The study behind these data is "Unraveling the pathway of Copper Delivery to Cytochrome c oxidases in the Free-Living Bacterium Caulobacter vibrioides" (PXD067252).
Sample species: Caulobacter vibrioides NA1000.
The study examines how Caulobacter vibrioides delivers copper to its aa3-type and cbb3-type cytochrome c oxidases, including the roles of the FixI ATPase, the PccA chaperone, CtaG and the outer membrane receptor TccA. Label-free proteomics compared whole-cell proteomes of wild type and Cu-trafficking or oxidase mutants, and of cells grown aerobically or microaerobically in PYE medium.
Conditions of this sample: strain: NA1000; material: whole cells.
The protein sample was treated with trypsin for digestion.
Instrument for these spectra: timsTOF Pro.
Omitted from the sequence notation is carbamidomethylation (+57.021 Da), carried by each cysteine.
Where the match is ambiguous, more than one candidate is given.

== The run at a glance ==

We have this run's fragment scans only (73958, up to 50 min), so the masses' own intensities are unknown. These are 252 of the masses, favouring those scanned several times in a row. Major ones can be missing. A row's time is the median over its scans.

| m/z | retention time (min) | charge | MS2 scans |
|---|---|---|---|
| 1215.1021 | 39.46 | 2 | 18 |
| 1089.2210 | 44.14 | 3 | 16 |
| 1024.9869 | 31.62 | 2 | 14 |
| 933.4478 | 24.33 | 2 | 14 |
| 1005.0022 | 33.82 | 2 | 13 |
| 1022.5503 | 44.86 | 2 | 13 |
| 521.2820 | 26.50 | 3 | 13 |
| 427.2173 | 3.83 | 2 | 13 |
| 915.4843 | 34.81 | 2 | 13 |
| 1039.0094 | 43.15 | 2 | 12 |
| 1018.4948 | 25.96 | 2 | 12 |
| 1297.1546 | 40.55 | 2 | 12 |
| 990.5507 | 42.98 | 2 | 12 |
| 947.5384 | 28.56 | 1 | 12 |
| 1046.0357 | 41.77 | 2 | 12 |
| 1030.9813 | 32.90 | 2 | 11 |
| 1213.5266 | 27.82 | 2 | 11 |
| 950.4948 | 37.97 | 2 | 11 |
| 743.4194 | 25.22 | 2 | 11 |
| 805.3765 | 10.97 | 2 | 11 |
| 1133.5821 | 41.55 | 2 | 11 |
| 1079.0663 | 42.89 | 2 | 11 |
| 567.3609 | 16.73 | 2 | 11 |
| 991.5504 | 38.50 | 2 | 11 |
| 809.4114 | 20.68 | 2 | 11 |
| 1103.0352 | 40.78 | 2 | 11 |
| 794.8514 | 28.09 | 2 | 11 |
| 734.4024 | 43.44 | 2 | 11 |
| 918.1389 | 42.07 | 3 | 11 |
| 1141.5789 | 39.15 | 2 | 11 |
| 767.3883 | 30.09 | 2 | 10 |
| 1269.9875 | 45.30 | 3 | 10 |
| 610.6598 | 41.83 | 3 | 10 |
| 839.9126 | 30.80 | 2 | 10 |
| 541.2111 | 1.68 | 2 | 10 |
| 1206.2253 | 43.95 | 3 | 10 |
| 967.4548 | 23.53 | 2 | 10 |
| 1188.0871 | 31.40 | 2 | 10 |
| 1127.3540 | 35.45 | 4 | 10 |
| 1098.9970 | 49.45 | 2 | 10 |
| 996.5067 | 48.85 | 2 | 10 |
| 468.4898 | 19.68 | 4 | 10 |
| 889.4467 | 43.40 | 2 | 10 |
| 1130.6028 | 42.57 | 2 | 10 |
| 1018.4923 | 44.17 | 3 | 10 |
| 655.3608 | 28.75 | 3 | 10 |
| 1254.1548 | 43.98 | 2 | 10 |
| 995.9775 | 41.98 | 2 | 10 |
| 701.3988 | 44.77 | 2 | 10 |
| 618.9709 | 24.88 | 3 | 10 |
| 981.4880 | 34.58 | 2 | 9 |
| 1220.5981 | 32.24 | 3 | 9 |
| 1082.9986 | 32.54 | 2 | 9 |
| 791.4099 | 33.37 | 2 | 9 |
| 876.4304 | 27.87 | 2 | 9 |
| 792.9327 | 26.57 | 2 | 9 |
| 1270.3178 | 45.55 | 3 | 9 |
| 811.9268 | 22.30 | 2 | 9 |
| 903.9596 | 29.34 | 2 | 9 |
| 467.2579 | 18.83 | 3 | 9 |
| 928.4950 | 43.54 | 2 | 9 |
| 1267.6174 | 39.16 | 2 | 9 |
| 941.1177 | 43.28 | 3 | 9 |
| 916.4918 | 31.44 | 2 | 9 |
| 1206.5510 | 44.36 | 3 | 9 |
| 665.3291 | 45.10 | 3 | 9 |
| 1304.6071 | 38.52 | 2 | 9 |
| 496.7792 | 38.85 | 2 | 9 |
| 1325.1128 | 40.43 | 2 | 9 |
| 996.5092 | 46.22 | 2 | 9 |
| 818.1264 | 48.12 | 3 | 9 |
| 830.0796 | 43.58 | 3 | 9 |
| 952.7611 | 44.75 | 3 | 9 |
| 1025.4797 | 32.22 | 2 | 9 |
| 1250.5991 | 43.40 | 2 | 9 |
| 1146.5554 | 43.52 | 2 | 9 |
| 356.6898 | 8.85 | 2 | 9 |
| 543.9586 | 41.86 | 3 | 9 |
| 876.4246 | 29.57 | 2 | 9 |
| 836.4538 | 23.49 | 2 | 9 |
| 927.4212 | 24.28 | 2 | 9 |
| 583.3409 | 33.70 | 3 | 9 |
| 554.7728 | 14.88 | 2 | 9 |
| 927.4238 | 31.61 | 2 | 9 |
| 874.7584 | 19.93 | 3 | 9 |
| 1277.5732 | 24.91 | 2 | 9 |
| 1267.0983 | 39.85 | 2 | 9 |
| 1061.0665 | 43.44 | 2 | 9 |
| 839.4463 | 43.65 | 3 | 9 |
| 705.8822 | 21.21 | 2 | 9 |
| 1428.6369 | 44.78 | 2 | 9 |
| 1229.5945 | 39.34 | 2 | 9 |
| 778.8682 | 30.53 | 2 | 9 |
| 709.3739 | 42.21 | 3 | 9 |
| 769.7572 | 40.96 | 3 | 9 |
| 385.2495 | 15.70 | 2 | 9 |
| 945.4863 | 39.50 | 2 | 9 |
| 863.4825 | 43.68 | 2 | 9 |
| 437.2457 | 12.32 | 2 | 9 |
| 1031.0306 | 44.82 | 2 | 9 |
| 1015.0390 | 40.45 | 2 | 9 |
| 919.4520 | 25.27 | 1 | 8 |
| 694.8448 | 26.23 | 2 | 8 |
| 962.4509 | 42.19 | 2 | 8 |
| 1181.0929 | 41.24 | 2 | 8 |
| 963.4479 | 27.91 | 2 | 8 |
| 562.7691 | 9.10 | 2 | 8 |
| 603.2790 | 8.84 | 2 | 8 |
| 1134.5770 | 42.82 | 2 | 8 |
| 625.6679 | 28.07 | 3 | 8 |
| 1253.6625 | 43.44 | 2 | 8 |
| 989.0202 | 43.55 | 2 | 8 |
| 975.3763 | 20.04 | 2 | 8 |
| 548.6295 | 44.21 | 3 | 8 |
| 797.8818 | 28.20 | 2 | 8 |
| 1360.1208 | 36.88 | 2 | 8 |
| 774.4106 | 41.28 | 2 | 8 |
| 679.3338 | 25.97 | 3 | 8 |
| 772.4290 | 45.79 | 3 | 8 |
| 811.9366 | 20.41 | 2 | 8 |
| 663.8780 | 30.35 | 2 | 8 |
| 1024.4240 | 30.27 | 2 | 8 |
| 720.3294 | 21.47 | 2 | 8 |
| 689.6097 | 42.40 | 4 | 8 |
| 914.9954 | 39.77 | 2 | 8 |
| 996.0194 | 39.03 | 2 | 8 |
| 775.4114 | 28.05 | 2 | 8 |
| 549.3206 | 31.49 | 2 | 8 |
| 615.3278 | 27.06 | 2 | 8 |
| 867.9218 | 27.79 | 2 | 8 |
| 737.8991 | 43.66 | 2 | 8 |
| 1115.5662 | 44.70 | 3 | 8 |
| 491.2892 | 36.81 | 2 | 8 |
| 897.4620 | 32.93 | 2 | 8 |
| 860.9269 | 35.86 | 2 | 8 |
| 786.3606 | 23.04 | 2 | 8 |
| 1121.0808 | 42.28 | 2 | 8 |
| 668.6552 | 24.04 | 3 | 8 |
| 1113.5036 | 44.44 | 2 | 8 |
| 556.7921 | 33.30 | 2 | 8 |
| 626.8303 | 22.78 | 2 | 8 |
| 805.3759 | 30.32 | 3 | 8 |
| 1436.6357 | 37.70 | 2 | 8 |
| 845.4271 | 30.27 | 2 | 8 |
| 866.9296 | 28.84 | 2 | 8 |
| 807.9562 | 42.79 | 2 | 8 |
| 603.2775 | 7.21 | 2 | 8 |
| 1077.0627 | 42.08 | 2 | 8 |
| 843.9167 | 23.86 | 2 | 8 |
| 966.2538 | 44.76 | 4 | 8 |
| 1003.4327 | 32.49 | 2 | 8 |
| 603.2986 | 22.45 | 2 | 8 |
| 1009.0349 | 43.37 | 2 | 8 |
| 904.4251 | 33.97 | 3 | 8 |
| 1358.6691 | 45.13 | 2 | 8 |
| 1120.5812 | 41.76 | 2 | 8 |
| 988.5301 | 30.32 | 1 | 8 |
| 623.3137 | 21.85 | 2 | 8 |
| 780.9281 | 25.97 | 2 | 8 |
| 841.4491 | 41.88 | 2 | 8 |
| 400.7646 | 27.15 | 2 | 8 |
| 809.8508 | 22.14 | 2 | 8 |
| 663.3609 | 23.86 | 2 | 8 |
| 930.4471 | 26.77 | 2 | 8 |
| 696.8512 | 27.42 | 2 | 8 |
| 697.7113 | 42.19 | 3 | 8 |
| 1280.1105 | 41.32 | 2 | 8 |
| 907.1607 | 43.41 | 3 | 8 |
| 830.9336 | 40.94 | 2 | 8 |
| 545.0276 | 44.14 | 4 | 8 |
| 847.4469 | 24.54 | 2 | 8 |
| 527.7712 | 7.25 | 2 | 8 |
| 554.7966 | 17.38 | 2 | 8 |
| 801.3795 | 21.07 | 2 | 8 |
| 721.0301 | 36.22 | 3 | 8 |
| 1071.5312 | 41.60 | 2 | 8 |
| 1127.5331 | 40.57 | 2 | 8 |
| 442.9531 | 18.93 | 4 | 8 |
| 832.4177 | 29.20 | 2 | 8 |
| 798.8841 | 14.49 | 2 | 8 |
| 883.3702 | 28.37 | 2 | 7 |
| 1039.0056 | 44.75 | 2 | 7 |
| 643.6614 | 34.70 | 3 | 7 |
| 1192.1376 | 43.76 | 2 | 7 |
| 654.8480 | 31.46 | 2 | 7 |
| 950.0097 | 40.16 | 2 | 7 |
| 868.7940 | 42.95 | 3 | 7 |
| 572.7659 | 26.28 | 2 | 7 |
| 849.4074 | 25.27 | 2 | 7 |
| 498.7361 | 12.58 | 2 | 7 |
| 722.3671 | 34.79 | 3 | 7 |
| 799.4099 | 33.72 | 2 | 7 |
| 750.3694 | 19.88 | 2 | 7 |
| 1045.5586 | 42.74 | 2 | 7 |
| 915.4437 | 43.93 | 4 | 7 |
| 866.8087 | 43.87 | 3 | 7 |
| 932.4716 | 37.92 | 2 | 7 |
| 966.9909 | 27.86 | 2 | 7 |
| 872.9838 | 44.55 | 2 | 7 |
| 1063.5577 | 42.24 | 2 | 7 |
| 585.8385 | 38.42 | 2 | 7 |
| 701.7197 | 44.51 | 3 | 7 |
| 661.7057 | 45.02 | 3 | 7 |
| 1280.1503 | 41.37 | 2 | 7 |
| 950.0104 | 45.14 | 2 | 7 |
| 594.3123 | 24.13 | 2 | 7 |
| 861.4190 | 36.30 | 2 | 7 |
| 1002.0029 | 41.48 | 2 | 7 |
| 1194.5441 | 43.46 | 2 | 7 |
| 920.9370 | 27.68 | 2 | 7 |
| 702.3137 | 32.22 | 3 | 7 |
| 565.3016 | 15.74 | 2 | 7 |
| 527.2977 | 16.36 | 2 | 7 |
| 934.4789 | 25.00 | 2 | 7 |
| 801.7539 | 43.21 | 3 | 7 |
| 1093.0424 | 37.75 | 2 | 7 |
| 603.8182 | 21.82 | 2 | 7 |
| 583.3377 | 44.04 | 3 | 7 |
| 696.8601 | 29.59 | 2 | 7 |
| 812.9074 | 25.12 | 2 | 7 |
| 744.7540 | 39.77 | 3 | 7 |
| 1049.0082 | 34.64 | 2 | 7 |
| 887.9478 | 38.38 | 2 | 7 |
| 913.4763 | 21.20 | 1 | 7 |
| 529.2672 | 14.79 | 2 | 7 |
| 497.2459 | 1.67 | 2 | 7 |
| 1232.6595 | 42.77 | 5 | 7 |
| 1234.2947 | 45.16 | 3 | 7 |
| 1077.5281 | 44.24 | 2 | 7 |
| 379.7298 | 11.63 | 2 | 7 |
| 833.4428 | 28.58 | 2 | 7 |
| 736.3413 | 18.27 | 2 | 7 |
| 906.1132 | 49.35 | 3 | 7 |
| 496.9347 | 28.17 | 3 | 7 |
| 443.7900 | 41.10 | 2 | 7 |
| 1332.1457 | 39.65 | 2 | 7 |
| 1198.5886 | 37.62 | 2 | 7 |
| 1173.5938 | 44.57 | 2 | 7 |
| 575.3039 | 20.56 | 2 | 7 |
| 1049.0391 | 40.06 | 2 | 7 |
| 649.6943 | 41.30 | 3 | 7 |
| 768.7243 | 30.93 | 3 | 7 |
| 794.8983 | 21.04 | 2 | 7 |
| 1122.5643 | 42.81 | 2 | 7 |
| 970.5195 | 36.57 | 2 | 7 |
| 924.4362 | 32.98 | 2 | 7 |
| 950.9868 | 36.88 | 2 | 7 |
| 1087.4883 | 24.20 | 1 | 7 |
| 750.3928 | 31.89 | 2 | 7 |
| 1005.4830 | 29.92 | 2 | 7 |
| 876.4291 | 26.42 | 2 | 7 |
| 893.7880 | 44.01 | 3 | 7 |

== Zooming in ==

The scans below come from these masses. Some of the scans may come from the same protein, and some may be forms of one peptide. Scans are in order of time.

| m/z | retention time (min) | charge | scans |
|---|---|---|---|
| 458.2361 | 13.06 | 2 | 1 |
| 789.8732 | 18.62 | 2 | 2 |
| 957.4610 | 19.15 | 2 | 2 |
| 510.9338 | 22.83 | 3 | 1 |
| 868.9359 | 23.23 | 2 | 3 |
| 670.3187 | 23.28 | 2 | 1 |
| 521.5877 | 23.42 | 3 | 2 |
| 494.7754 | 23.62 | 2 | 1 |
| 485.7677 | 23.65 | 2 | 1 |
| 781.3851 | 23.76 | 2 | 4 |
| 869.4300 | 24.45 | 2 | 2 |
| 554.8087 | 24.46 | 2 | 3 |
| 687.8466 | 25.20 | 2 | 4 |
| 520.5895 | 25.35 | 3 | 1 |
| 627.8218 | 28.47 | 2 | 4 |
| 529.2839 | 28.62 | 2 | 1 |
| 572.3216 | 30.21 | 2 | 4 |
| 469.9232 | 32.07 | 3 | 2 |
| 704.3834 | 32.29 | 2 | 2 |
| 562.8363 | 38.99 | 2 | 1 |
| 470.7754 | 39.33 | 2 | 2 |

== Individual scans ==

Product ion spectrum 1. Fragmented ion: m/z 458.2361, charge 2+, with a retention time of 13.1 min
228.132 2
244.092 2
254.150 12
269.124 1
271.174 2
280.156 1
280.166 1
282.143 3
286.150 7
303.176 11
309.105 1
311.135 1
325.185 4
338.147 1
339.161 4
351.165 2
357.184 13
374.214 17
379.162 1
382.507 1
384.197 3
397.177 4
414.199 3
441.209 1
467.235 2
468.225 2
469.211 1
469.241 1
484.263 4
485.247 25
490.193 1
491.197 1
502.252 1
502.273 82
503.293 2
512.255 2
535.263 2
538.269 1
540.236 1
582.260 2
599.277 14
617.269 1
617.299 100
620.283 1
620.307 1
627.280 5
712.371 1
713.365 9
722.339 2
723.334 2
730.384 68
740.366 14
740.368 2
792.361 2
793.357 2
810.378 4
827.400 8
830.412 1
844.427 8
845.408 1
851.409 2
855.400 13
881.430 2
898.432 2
Labelled peaks:
y2 +QR	303.176
y3 +A	374.214
y4 +Q	502.273
y5 +D	617.299
y6 +L	730.384
y7 +N	844.427
b4	414.199
y2-NH3	286.150
y3-NH3	357.184
y4-H2O	484.263
y4-NH3	485.247
y6-H2O	712.371
y7-NH3	827.400
b3-NH3	282.143
a3	271.174
int. NL	228.132
int. DQ	244.092
Candidate: ANLDQAQR
Confidence in the match: high

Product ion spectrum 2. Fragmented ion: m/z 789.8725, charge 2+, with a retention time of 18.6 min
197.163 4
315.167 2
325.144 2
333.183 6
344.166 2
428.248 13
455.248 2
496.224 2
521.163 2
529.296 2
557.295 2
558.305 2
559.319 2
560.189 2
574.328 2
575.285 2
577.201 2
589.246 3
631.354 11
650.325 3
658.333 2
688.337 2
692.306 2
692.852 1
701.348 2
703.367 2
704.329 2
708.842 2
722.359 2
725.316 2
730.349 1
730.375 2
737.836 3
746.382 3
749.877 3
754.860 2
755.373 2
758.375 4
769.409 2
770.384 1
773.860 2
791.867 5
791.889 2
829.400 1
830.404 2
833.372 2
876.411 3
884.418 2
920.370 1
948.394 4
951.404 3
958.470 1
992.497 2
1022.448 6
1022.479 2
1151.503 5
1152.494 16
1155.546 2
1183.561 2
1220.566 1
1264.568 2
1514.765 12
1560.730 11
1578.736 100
Labelled peaks:
y3 +SAR	333.183
y5 +QI	574.328
y6 +G	631.354
y7 +N[Deamidated]	746.382
y9 +EM[Oxidation]	1022.448
y10 +E	1151.503
y11 +L	1264.568
b3 +ADK	315.167
b4 +L	428.248
b5 +E	557.295
b7 +EM[Oxidation]	833.372
b8 +N[Deamidated]	948.394
y12-NH3++	688.337
a5	529.296
precursor	1578.736
Candidate: ADKLEEM[Oxidation]N[Deamidated]GQISAR
Confidence in the match: high

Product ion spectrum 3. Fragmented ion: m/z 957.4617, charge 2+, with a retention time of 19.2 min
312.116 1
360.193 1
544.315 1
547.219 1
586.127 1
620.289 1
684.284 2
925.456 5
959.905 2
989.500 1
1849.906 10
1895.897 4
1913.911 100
Labelled peaks:
y3 +GQR	360.193
y5 +AI	544.315
y9	989.500
b5	547.219
b6 +H	684.284
precursor	1913.911
Candidate: SEAMQHQIESTQAIGQR
Confidence in the match: fairly high

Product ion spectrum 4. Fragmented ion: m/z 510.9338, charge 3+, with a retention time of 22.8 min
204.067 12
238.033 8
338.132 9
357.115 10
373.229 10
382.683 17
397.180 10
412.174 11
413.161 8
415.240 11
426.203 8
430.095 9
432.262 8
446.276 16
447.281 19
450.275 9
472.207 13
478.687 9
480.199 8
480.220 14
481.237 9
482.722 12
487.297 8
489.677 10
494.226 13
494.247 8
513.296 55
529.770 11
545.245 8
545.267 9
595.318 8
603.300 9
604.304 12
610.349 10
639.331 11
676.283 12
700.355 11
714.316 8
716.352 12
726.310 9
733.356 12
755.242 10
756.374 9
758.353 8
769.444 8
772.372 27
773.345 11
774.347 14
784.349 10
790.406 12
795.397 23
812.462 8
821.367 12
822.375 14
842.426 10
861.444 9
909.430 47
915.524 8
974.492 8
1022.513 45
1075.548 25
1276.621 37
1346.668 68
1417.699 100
Labelled peaks:
y6	733.356
y9 +ALG	974.492
y10 +T	1075.548
y13 +AAE	1346.668
y14 +A	1417.699
y7-H2O	772.372
y7-NH3	773.345
y14-H2O++	700.355
Candidate: LAAAETALGESDARR
Confidence in the match: fairly high

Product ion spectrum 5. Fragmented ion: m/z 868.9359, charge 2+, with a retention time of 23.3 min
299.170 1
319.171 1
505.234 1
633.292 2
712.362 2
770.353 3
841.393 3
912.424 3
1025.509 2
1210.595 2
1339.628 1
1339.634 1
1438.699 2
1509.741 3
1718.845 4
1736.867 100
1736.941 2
Labelled peaks:
y3 +SGR	319.171
y5 +AD	505.234
y6 +Q	633.292
y7 +H	770.353
y8 +A	841.393
y9 +A	912.424
y10 +L	1025.509
y12 +NA	1210.595
y13 +E	1339.634
y14 +V	1438.699
y15 +A	1509.741
b3 +VQA	299.170
b7	712.362
precursor	1736.867
Candidate: VQAVENALAAHQADSGR
Confidence in the match: high

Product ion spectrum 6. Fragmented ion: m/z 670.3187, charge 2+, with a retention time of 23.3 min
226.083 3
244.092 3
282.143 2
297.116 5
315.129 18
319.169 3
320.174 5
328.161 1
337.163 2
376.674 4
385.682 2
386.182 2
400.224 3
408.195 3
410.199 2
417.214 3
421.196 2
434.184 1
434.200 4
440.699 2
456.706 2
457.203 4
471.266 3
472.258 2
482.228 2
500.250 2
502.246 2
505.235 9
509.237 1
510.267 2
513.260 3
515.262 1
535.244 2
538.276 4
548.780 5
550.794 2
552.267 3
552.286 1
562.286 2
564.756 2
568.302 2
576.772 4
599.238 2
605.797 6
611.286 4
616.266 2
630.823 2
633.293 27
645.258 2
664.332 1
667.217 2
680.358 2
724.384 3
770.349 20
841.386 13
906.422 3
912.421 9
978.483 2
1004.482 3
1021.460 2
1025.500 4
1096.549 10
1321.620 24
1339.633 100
Against scan 5, the neutral mass is about 397.23 Da lighter. Shared peaks include that scan's y3, y5, y6, y7, y8, y9 and y10. Moved by the same mass: that scan's b7 to 315.129 (b3 here).
Labelled peaks:
y3 +SGR	319.169
y4 +D	434.200
y5 +A	505.235
y6 +Q	633.293
y7 +H	770.349
y7++	385.682
y8 +A	841.386
y8++	421.196
y9 +A	912.421
y10 +L	1025.500
y10++	513.260
y11 +A	1096.549
y11++	548.780
y12++ +N	605.797
b2 +EN	244.092
b3 +A	315.129
b10	1021.460
y6-NH3	616.266
y7-H2O++	376.674
b2-H2O	226.083
b3-H2O	297.116
b4-H2O	410.199
b5-NH3	482.228
b6-H2O	552.286
precursor	1339.633
int. AHQ	337.163
int. AAHQ	408.195
Candidate: ENALAAHQADSGR
Confidence in the match: high

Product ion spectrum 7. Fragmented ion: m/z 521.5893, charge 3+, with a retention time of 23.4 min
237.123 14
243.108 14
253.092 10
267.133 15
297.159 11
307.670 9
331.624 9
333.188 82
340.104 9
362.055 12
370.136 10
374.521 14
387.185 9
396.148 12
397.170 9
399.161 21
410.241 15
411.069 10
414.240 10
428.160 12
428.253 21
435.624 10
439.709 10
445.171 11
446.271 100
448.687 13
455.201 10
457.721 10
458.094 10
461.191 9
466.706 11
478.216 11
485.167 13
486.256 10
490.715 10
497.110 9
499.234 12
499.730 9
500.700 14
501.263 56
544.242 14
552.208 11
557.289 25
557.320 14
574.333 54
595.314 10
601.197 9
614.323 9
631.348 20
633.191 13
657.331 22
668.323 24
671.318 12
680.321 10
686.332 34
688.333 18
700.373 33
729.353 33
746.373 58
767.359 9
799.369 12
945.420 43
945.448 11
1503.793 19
Compared with scan 2, this peptide measures about 15.98 Da lighter. Shared peaks include that scan's b4, b5, y3, y5, y6 and y7.
Labelled peaks:
y3 +SAR	333.188
y4 +I	446.271
y5 +Q	574.333
y6 +G	631.348
y7 +N[Deamidated]	746.373
b4	428.253
b5 +E	557.289
b6 +E	686.332
b8++ +MN[Deamidated]	466.706
y6-NH3	614.323
y6-NH3++	307.670
y7-NH3	729.353
y12-NH3++	680.321
b3-H2O	297.159
b4-H2O	410.241
b6-H2O	668.323
b7-H2O	799.369
int. DKLE	486.256
Candidate: ADKLEEMN[Deamidated]GQISAR
Confidence in the match: high

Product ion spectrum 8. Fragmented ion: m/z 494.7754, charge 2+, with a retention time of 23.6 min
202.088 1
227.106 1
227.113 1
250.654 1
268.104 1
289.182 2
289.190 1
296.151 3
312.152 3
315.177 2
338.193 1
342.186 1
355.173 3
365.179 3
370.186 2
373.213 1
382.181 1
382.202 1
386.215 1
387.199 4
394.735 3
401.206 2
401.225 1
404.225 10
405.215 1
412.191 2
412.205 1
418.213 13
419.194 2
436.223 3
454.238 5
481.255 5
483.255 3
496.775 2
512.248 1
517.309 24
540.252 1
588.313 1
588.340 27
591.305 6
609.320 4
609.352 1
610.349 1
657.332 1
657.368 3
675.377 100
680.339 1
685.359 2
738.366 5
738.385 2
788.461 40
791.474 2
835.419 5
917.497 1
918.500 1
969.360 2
Labelled peaks:
y3 +QTR	404.225
y4 +L	517.309
y5 +A	588.340
y6 +S	675.377
y6++	338.193
y7 +I	788.461
y7++	394.735
y8 +E	917.497
b4	401.206
y3-H2O	386.215
y3-NH3	387.199
y6-H2O	657.368
y8 13C	918.500
Candidate: AEISALQTR
Confidence in the match: high

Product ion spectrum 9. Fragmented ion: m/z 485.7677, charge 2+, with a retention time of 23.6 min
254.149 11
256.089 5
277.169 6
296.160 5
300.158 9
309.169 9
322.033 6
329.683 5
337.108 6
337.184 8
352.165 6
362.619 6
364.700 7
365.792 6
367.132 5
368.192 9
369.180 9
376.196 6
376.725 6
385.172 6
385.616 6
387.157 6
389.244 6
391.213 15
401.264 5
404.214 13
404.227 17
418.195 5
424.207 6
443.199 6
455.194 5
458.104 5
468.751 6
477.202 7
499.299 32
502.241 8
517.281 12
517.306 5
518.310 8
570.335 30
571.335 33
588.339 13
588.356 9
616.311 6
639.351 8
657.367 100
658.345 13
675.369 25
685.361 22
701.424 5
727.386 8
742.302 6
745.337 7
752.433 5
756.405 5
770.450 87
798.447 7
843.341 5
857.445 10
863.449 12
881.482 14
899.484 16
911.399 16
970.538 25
Labelled peaks:
y3 +QTR	404.227
y4 +L	517.306
y5 +A	588.339
y6 +S[Dehydrated]	657.367
y7 +I	770.450
y8 +E	899.484
y4-H2O	499.299
y5-H2O	570.335
y6-H2O	639.351
y7-H2O	752.433
y7-H2O++	376.725
y8-H2O	881.482
b3-H2O	296.160
int. IS[Dehydrated]A	254.149
Candidate: AEIS[Dehydrated]ALQTR
Confidence in the match: low
Next best: AEISALQT[Dehydrated]R [very low]
The peaks do not settle the modification site.

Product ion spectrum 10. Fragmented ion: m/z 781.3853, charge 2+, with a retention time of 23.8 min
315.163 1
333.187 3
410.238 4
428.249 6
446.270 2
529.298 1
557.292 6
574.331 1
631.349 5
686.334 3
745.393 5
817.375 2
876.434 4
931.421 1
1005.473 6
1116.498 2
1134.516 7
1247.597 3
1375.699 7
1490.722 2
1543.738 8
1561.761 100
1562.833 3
Relative to scan 7, the neutral mass is about 0.99 Da lighter. Recurring here: that scan's b4, b5, b6, y3, y4, y5 and y6. Shifted by that mass: scan 7's y7 to 745.393.
Labelled peaks:
y3 +SAR	333.187
y4 +I	446.270
y5 +Q	574.331
y6 +G	631.349
y7 +N	745.393
y8 +M	876.434
y9 +E	1005.473
y10 +E	1134.516
y11 +L	1247.597
y12 +K	1375.699
y13 +D	1490.722
b3 +ADK	315.163
b4 +L	428.249
b5 +E	557.292
b6 +E	686.334
b7 +M	817.375
b8 +N	931.421
b10 +GQ	1116.498
b4-H2O	410.238
a5	529.298
precursor	1561.761
Candidate: ADKLEEMNGQISAR
Confidence in the match: high

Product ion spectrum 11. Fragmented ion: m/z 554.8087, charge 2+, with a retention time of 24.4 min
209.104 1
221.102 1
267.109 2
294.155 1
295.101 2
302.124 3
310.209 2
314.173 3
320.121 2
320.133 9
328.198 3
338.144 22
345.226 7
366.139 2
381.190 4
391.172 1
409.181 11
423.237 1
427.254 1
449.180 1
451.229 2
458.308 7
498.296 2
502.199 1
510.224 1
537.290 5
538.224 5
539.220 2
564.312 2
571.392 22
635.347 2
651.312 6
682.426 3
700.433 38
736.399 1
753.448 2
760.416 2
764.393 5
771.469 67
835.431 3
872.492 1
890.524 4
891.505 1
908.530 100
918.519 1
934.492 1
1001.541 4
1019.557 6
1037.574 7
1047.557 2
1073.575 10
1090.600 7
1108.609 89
Labelled peaks:
y3 +AVR	345.226
y4 +I	458.308
y5 +L	571.392
y6 +E	700.433
y7 +A	771.469
y8 +H	908.530
y9 +E	1037.574
b3 +AEH	338.144
b4 +A	409.181
b5 +E	538.224
b6 +L	651.312
b7 +I	764.393
b8 +A	835.431
b9 +V	934.492
y3-NH3	328.198
y6-H2O	682.426
y8-H2O	890.524
y8-NH3	891.505
y9-H2O	1019.557
b3-H2O	320.133
b4-H2O	391.172
a4	381.190
a7	736.399
precursor	1108.609
int. HA	209.104
int. EH	267.109
int. AEL	314.173
int. AELI	427.254
int. HAEL	451.229
Candidate: AEHAELIAVR
Confidence in the match: high

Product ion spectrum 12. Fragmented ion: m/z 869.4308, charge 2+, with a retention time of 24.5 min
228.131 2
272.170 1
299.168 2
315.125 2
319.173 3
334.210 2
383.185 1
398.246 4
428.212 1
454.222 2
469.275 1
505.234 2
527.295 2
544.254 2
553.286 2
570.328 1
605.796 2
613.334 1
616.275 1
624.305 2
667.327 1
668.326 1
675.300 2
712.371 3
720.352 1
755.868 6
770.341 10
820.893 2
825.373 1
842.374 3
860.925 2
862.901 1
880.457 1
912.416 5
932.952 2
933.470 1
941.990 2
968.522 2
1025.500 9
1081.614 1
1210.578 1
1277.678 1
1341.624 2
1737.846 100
Labelled peaks:
y3 +SGR	319.173
y5 +AD	505.234
y7 +HQ	770.341
y9 +AA	912.416
y10 +L	1025.500
y14++	720.352
y15++ +A	755.868
b2 +VQ	228.131
b3 +A	299.168
b4 +V	398.246
b10	968.522
b11++ +H	553.286
y6-NH3	616.275
b6-H2O	624.305
b9-NH3	880.457
precursor-NH3++	860.925
precursor	1737.846
int. QAVE	428.212
Candidate: VQAVEN[Deamidated]ALAAHQADSGR
Confidence in the match: very low
Next best: VQAVENALAAHQADSGR with an M+1 precursor [very low]
Deamidation and a 13C precursor both add about 1 Da.

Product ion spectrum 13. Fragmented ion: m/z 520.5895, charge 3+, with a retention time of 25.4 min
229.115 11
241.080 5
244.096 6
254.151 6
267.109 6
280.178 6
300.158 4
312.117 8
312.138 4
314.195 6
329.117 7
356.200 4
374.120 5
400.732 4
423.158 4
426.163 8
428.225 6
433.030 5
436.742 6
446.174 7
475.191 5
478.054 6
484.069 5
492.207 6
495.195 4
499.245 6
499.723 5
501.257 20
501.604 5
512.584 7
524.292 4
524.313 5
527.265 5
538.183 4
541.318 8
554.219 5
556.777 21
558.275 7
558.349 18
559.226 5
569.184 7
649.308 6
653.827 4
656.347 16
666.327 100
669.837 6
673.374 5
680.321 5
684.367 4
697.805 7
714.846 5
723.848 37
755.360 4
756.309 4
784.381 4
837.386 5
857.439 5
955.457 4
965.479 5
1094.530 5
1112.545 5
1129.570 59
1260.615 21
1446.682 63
Labelled peaks:
y4	558.349
y5 +D	673.374
y7++ +AQ	436.742
y8++ +E	501.257
y9 +Q	1129.570
y10 +M	1260.615
y11++ +A	666.327
y12 +D	1446.682
y12++	723.848
b2 +LD	229.115
b3 +A	300.158
y2-NH3	314.195
y4-NH3	541.318
y5-NH3	656.347
y7-NH3++	428.225
y9-NH3	1112.545
y9-NH3++	556.777
y12-H2O++	714.846
int. DAMQ	446.174
Candidate: LDAMQEAQDQVRR
Confidence in the match: high

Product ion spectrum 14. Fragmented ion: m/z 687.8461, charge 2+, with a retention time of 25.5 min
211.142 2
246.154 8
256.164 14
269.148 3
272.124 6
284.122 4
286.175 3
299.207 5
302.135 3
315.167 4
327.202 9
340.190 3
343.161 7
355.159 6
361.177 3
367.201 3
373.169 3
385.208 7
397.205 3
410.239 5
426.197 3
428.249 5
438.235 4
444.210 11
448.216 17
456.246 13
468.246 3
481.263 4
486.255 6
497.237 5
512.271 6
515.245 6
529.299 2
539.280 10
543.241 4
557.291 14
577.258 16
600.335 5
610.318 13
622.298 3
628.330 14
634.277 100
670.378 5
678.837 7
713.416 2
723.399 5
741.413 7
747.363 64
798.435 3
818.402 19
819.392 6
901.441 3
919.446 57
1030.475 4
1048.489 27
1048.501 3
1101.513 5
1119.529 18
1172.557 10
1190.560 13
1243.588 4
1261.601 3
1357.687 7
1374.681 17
Relative to scan 4, this peptide measures about 156.10 Da lighter. Moved by the same mass: scan 4's y6 to 577.258 (y5 here), y9 to 818.402 (y8 here), y10 to 919.446 (y9 here), y13 to 1190.560 (y12 here), y14 to 1261.601 (y13 here).
Labelled peaks:
y2 +AR	246.154
y3 +D	361.177
y4 +S	448.216
y5 +E	577.258
y6 +G	634.277
y7 +L	747.363
y8 +A	818.402
y9 +T	919.446
y10 +E	1048.489
y11 +A	1119.529
y12 +A	1190.560
y13 +A	1261.601
b3 +LAA	256.164
b4 +A	327.202
b5 +E	456.246
b6 +T	557.291
b7 +A	628.330
b8 +L	741.413
b9 +G	798.435
y9-H2O	901.441
y10-H2O	1030.475
y11-H2O	1101.513
y12-H2O	1172.557
y13-H2O	1243.588
y13-H2O++	622.298
b5-H2O	438.235
b6-H2O	539.280
b7-H2O	610.318
b8-H2O	723.399
a4	299.207
a5	428.249
a6	529.299
a7	600.335
a8	713.416
precursor-H2O++	678.837
precursor	1374.681
int. AAE	272.124
int. AET-H2O	284.122
int. TAL	286.175
int. AET	302.135
int. AAAE	343.161
int. AAET	373.169
Candidate: LAAAETALGESDAR
Confidence in the match: high

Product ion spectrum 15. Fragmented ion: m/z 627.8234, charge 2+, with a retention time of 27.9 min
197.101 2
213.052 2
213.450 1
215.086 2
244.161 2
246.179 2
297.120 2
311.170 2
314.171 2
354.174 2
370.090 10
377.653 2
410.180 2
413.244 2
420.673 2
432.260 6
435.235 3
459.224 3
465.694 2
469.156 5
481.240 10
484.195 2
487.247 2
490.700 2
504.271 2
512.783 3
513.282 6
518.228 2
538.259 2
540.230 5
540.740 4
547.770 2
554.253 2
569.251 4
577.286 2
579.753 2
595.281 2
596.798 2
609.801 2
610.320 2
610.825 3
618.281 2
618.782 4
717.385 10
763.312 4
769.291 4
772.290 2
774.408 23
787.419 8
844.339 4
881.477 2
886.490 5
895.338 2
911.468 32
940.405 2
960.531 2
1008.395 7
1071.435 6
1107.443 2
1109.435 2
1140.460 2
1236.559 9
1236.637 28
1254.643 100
Labelled peaks:
y4	432.260
y7 +GLD	717.385
y8 +G	774.408
y9 +H	911.468
y10++ +I	512.783
b4	481.240
b5 +G	538.259
b6 +G	595.281
y10-NH3++	504.271
precursor	1254.643
Candidate: ETIHGGLDSIGR
Confidence in the match: high

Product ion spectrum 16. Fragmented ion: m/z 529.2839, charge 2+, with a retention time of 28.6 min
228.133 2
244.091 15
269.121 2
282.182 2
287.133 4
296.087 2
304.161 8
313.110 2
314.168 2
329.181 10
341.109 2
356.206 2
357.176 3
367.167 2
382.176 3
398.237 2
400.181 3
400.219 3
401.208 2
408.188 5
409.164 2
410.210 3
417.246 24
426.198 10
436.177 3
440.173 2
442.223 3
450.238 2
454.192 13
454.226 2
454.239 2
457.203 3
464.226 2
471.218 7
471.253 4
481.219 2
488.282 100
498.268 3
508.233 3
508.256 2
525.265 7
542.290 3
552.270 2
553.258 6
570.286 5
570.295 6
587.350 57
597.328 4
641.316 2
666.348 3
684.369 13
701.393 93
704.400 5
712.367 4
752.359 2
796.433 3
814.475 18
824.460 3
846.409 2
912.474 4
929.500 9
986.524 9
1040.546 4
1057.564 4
Labelled peaks:
y2 +ER	304.161
y3 +L	417.246
y4 +A	488.282
y5 +V	587.350
y6 +N	701.393
y7 +L	814.475
y8 +D	929.500
y9 +G	986.524
b3 +AGD	244.091
b4 +L	357.176
b5 +N	471.218
b6 +V	570.286
b7 +A	641.316
y2-NH3	287.133
y3-NH3	400.219
y4-NH3	471.253
y6-NH3	684.369
y8-NH3	912.474
b5-NH3	454.192
b6-H2O	552.270
b6-NH3	553.258
a4	329.181
a6	542.290
precursor	1057.564
int. LN	228.133
int. ALE	314.168
int. LNVA	398.237
int. GDLN	400.181
Candidate: AGDLNVALER
Confidence in the match: high

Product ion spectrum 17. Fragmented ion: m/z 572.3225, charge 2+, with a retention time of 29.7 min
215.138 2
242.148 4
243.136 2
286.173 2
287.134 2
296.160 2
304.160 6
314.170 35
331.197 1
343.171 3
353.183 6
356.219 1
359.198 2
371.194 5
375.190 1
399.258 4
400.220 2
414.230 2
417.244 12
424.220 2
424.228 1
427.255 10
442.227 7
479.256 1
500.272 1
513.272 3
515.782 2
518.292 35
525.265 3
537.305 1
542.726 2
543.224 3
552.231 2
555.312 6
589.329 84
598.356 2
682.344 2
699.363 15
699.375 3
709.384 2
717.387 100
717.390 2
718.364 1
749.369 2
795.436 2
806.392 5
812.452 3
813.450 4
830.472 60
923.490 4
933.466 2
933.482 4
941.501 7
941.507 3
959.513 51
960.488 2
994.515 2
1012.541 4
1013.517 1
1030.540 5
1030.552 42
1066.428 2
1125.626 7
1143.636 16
Labelled peaks:
y2 +ER	304.160
y3 +I	417.244
y4 +T	518.292
y5 +A	589.329
y6 +Q	717.390
y6++	359.198
y7 +L	830.472
y8 +E	959.513
y9 +A	1030.552
y9++	515.782
b3 +IAE	314.170
b4 +L	427.255
b5 +Q	555.312
y2-NH3	287.134
y3-NH3	400.220
y6-H2O	699.375
y7-NH3	813.450
y8-H2O	941.507
y9-H2O	1012.541
y9-NH3	1013.517
b3-H2O	296.160
b5-H2O	537.305
b7-H2O	709.384
a3	286.173
a4	399.258
precursor	1143.636
int. TI	215.138
int. LQ	242.148
int. EL	243.136
int. ELQ-H2O	353.183
int. ELQ	371.194
int. AELQ	442.227
Candidate: IAELQATIER
Confidence in the match: high

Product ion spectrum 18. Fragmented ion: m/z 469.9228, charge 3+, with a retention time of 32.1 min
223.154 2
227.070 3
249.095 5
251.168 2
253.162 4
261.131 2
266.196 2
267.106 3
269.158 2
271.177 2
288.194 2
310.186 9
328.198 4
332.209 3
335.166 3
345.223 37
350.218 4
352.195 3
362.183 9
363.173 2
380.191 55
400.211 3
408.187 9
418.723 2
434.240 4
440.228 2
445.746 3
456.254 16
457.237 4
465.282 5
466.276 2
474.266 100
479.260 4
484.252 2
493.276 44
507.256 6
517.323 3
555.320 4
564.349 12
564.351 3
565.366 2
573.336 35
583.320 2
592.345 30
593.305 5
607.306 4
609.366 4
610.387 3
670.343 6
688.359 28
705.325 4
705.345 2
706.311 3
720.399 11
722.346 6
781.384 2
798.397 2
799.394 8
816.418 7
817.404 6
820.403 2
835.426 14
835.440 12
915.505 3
Labelled peaks:
y3 +GLR	345.223
y4 +E	474.266
y5 +V	573.336
y6 +D	688.359
y7 +Q	816.418
y10++ +HLV	583.320
b3 +IEH	380.191
b4 +L	493.276
b5 +V	592.345
b6 +Q	720.399
b7 +D	835.426
y2-NH3	271.177
y3-NH3	328.198
y4-H2O	456.254
y4-NH3	457.237
y5-H2O	555.320
y6-H2O	670.343
y7-H2O	798.397
y7-NH3	799.394
b3-H2O	362.183
a3	352.195
a4	465.282
a5	564.349
int. EH-H2O	249.095
int. EH	267.106
int. HLV	350.218
int. EHLV	479.260
Candidate: IEHLVQDVEGLR
Confidence in the match: high

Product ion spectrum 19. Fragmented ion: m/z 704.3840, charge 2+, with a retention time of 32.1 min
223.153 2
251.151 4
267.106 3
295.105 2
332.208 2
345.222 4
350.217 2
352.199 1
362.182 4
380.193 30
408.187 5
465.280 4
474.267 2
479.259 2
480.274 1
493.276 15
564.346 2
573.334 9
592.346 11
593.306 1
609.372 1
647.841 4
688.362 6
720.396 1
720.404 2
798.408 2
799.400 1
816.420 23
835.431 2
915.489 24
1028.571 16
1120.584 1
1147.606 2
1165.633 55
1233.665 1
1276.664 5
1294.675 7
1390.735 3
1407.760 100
Same neutral mass as scan 18, at another charge and at about the same time. Recurring here: scan 18's b5, b6, b7, y3, y4, y5, y6 and y7.
Labelled peaks:
y3 +GLR	345.222
y4 +E	474.267
y5 +V	573.334
y6 +D	688.362
y7 +Q	816.420
y8 +V	915.489
y9 +L	1028.571
y10 +H	1165.633
y11 +E	1294.675
y11++	647.841
b3 +IEH	380.193
b4 +L	493.276
b5 +V	592.346
b6 +Q	720.404
b7 +D	835.431
y7-H2O	798.408
y7-NH3	799.400
y11-H2O	1276.664
b3-H2O	362.182
a3	352.199
a4	465.280
a5	564.346
precursor	1407.760
int. HL-CO	223.153
int. HL	251.151
int. EH	267.106
int. HLV	350.217
int. EHLV	479.259
Candidate: IEHLVQDVEGLR
Confidence in the match: high

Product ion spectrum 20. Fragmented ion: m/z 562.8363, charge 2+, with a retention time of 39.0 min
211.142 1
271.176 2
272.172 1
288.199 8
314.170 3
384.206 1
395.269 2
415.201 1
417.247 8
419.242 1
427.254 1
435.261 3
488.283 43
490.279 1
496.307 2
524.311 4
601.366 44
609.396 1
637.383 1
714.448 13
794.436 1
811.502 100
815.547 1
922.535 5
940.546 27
Labelled peaks:
y2 +IR	288.199
y3 +E	417.247
y4 +A	488.283
y5 +I	601.366
y6 +L	714.448
y7 +P	811.502
y8 +E	940.546
b3 +AIE	314.170
b5 +PL	524.311
b6 +I	637.383
y2-NH3	271.176
y8-H2O	922.535
a6	609.396
int. PL	211.142
int. LIAE	427.254
Candidate: AIEPLIAEIR
Confidence in the match: high

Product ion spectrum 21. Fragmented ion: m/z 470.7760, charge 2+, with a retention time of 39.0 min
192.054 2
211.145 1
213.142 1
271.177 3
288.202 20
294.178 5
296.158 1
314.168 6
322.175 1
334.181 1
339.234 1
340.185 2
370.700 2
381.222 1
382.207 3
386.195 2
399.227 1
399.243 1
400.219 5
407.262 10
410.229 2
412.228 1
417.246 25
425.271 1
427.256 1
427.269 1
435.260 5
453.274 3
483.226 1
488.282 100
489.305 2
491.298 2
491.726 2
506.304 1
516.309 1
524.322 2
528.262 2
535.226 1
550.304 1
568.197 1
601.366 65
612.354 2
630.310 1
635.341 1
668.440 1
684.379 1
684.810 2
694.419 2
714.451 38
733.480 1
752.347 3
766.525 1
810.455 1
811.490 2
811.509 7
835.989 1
Compared with scan 20, the neutral mass is about 184.12 Da lighter. Recurring here: scan 20's y2, y3, y4, y5, y6 and y7. Shifted by that mass: scan 20's b5 to 340.185 (b3 here), b6 to 453.274 (b4 here).
Labelled peaks:
y2 +IR	288.202
y3 +E	417.246
y4 +A	488.282
y5 +I	601.366
y6 +L	714.451
y7 +P	811.509
b3 +EPL	340.185
b4 +I	453.274
y2-NH3	271.177
y3-H2O	399.227
y3-NH3	400.219
b3-H2O	322.175
b4-H2O	435.260
b5-H2O	506.304
b6-H2O	635.341
int. PL	211.145
int. LIAE	427.256
Candidate: EPLIAEIR
Confidence in the match: high

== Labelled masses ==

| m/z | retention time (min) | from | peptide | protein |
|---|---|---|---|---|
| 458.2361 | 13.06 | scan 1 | ANLDQAQR | creS |
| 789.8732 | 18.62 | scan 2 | ADKLEEM[Oxidation]N[Deamidated]GQISAR | creS |
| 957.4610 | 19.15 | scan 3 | SEAMQHQIESTQAIGQR | - |
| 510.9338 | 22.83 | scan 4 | LAAAETALGESDARR | creS |
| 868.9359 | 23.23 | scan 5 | VQAVENALAAHQADSGR | creS |
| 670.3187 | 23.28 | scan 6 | ENALAAHQADSGR | creS |
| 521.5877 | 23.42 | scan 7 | ADKLEEMN[Deamidated]GQISAR | creS |
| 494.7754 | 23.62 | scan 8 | AEISALQTR | creS |
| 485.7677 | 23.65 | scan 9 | AEIS[Dehydrated]ALQTR (site uncertain) | creS |
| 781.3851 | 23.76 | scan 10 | ADKLEEMNGQISAR | creS |
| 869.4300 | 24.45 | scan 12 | VQAVEN[Deamidated]ALAAHQADSGR (only a guess) | creS, if the peptide is right |
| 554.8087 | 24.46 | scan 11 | AEHAELIAVR | creS |
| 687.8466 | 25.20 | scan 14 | LAAAETALGESDAR | creS |
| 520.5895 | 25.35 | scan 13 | LDAMQEAQDQVRR | creS |
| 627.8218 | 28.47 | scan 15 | ETIHGGLDSIGR | creS |
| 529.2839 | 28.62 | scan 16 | AGDLNVALER | creS |
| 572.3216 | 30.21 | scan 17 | IAELQATIER | creS |
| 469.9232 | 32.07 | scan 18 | IEHLVQDVEGLR | creS |
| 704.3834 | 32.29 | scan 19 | IEHLVQDVEGLR | creS |
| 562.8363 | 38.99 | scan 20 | AIEPLIAEIR | creS |
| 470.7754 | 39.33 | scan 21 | EPLIAEIR | creS |

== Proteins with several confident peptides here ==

- Scans 1, 2, 4, 5, 6, 7, 8, 9, 10, 11, 13, 14, 15, 16, 17, 18, 19, 20 and 21: 15 peptides of Intermediate filament-like cell shape determinant creS (creS, A0A0H3CD98). These scans cover residues 43-54, 61-70, 82-99, 115-129, 171-182, 248-264, 278-286, 294-307, 322-331, 392-404 and 410-419 of its 457 residues. Scan 12 may belong here too.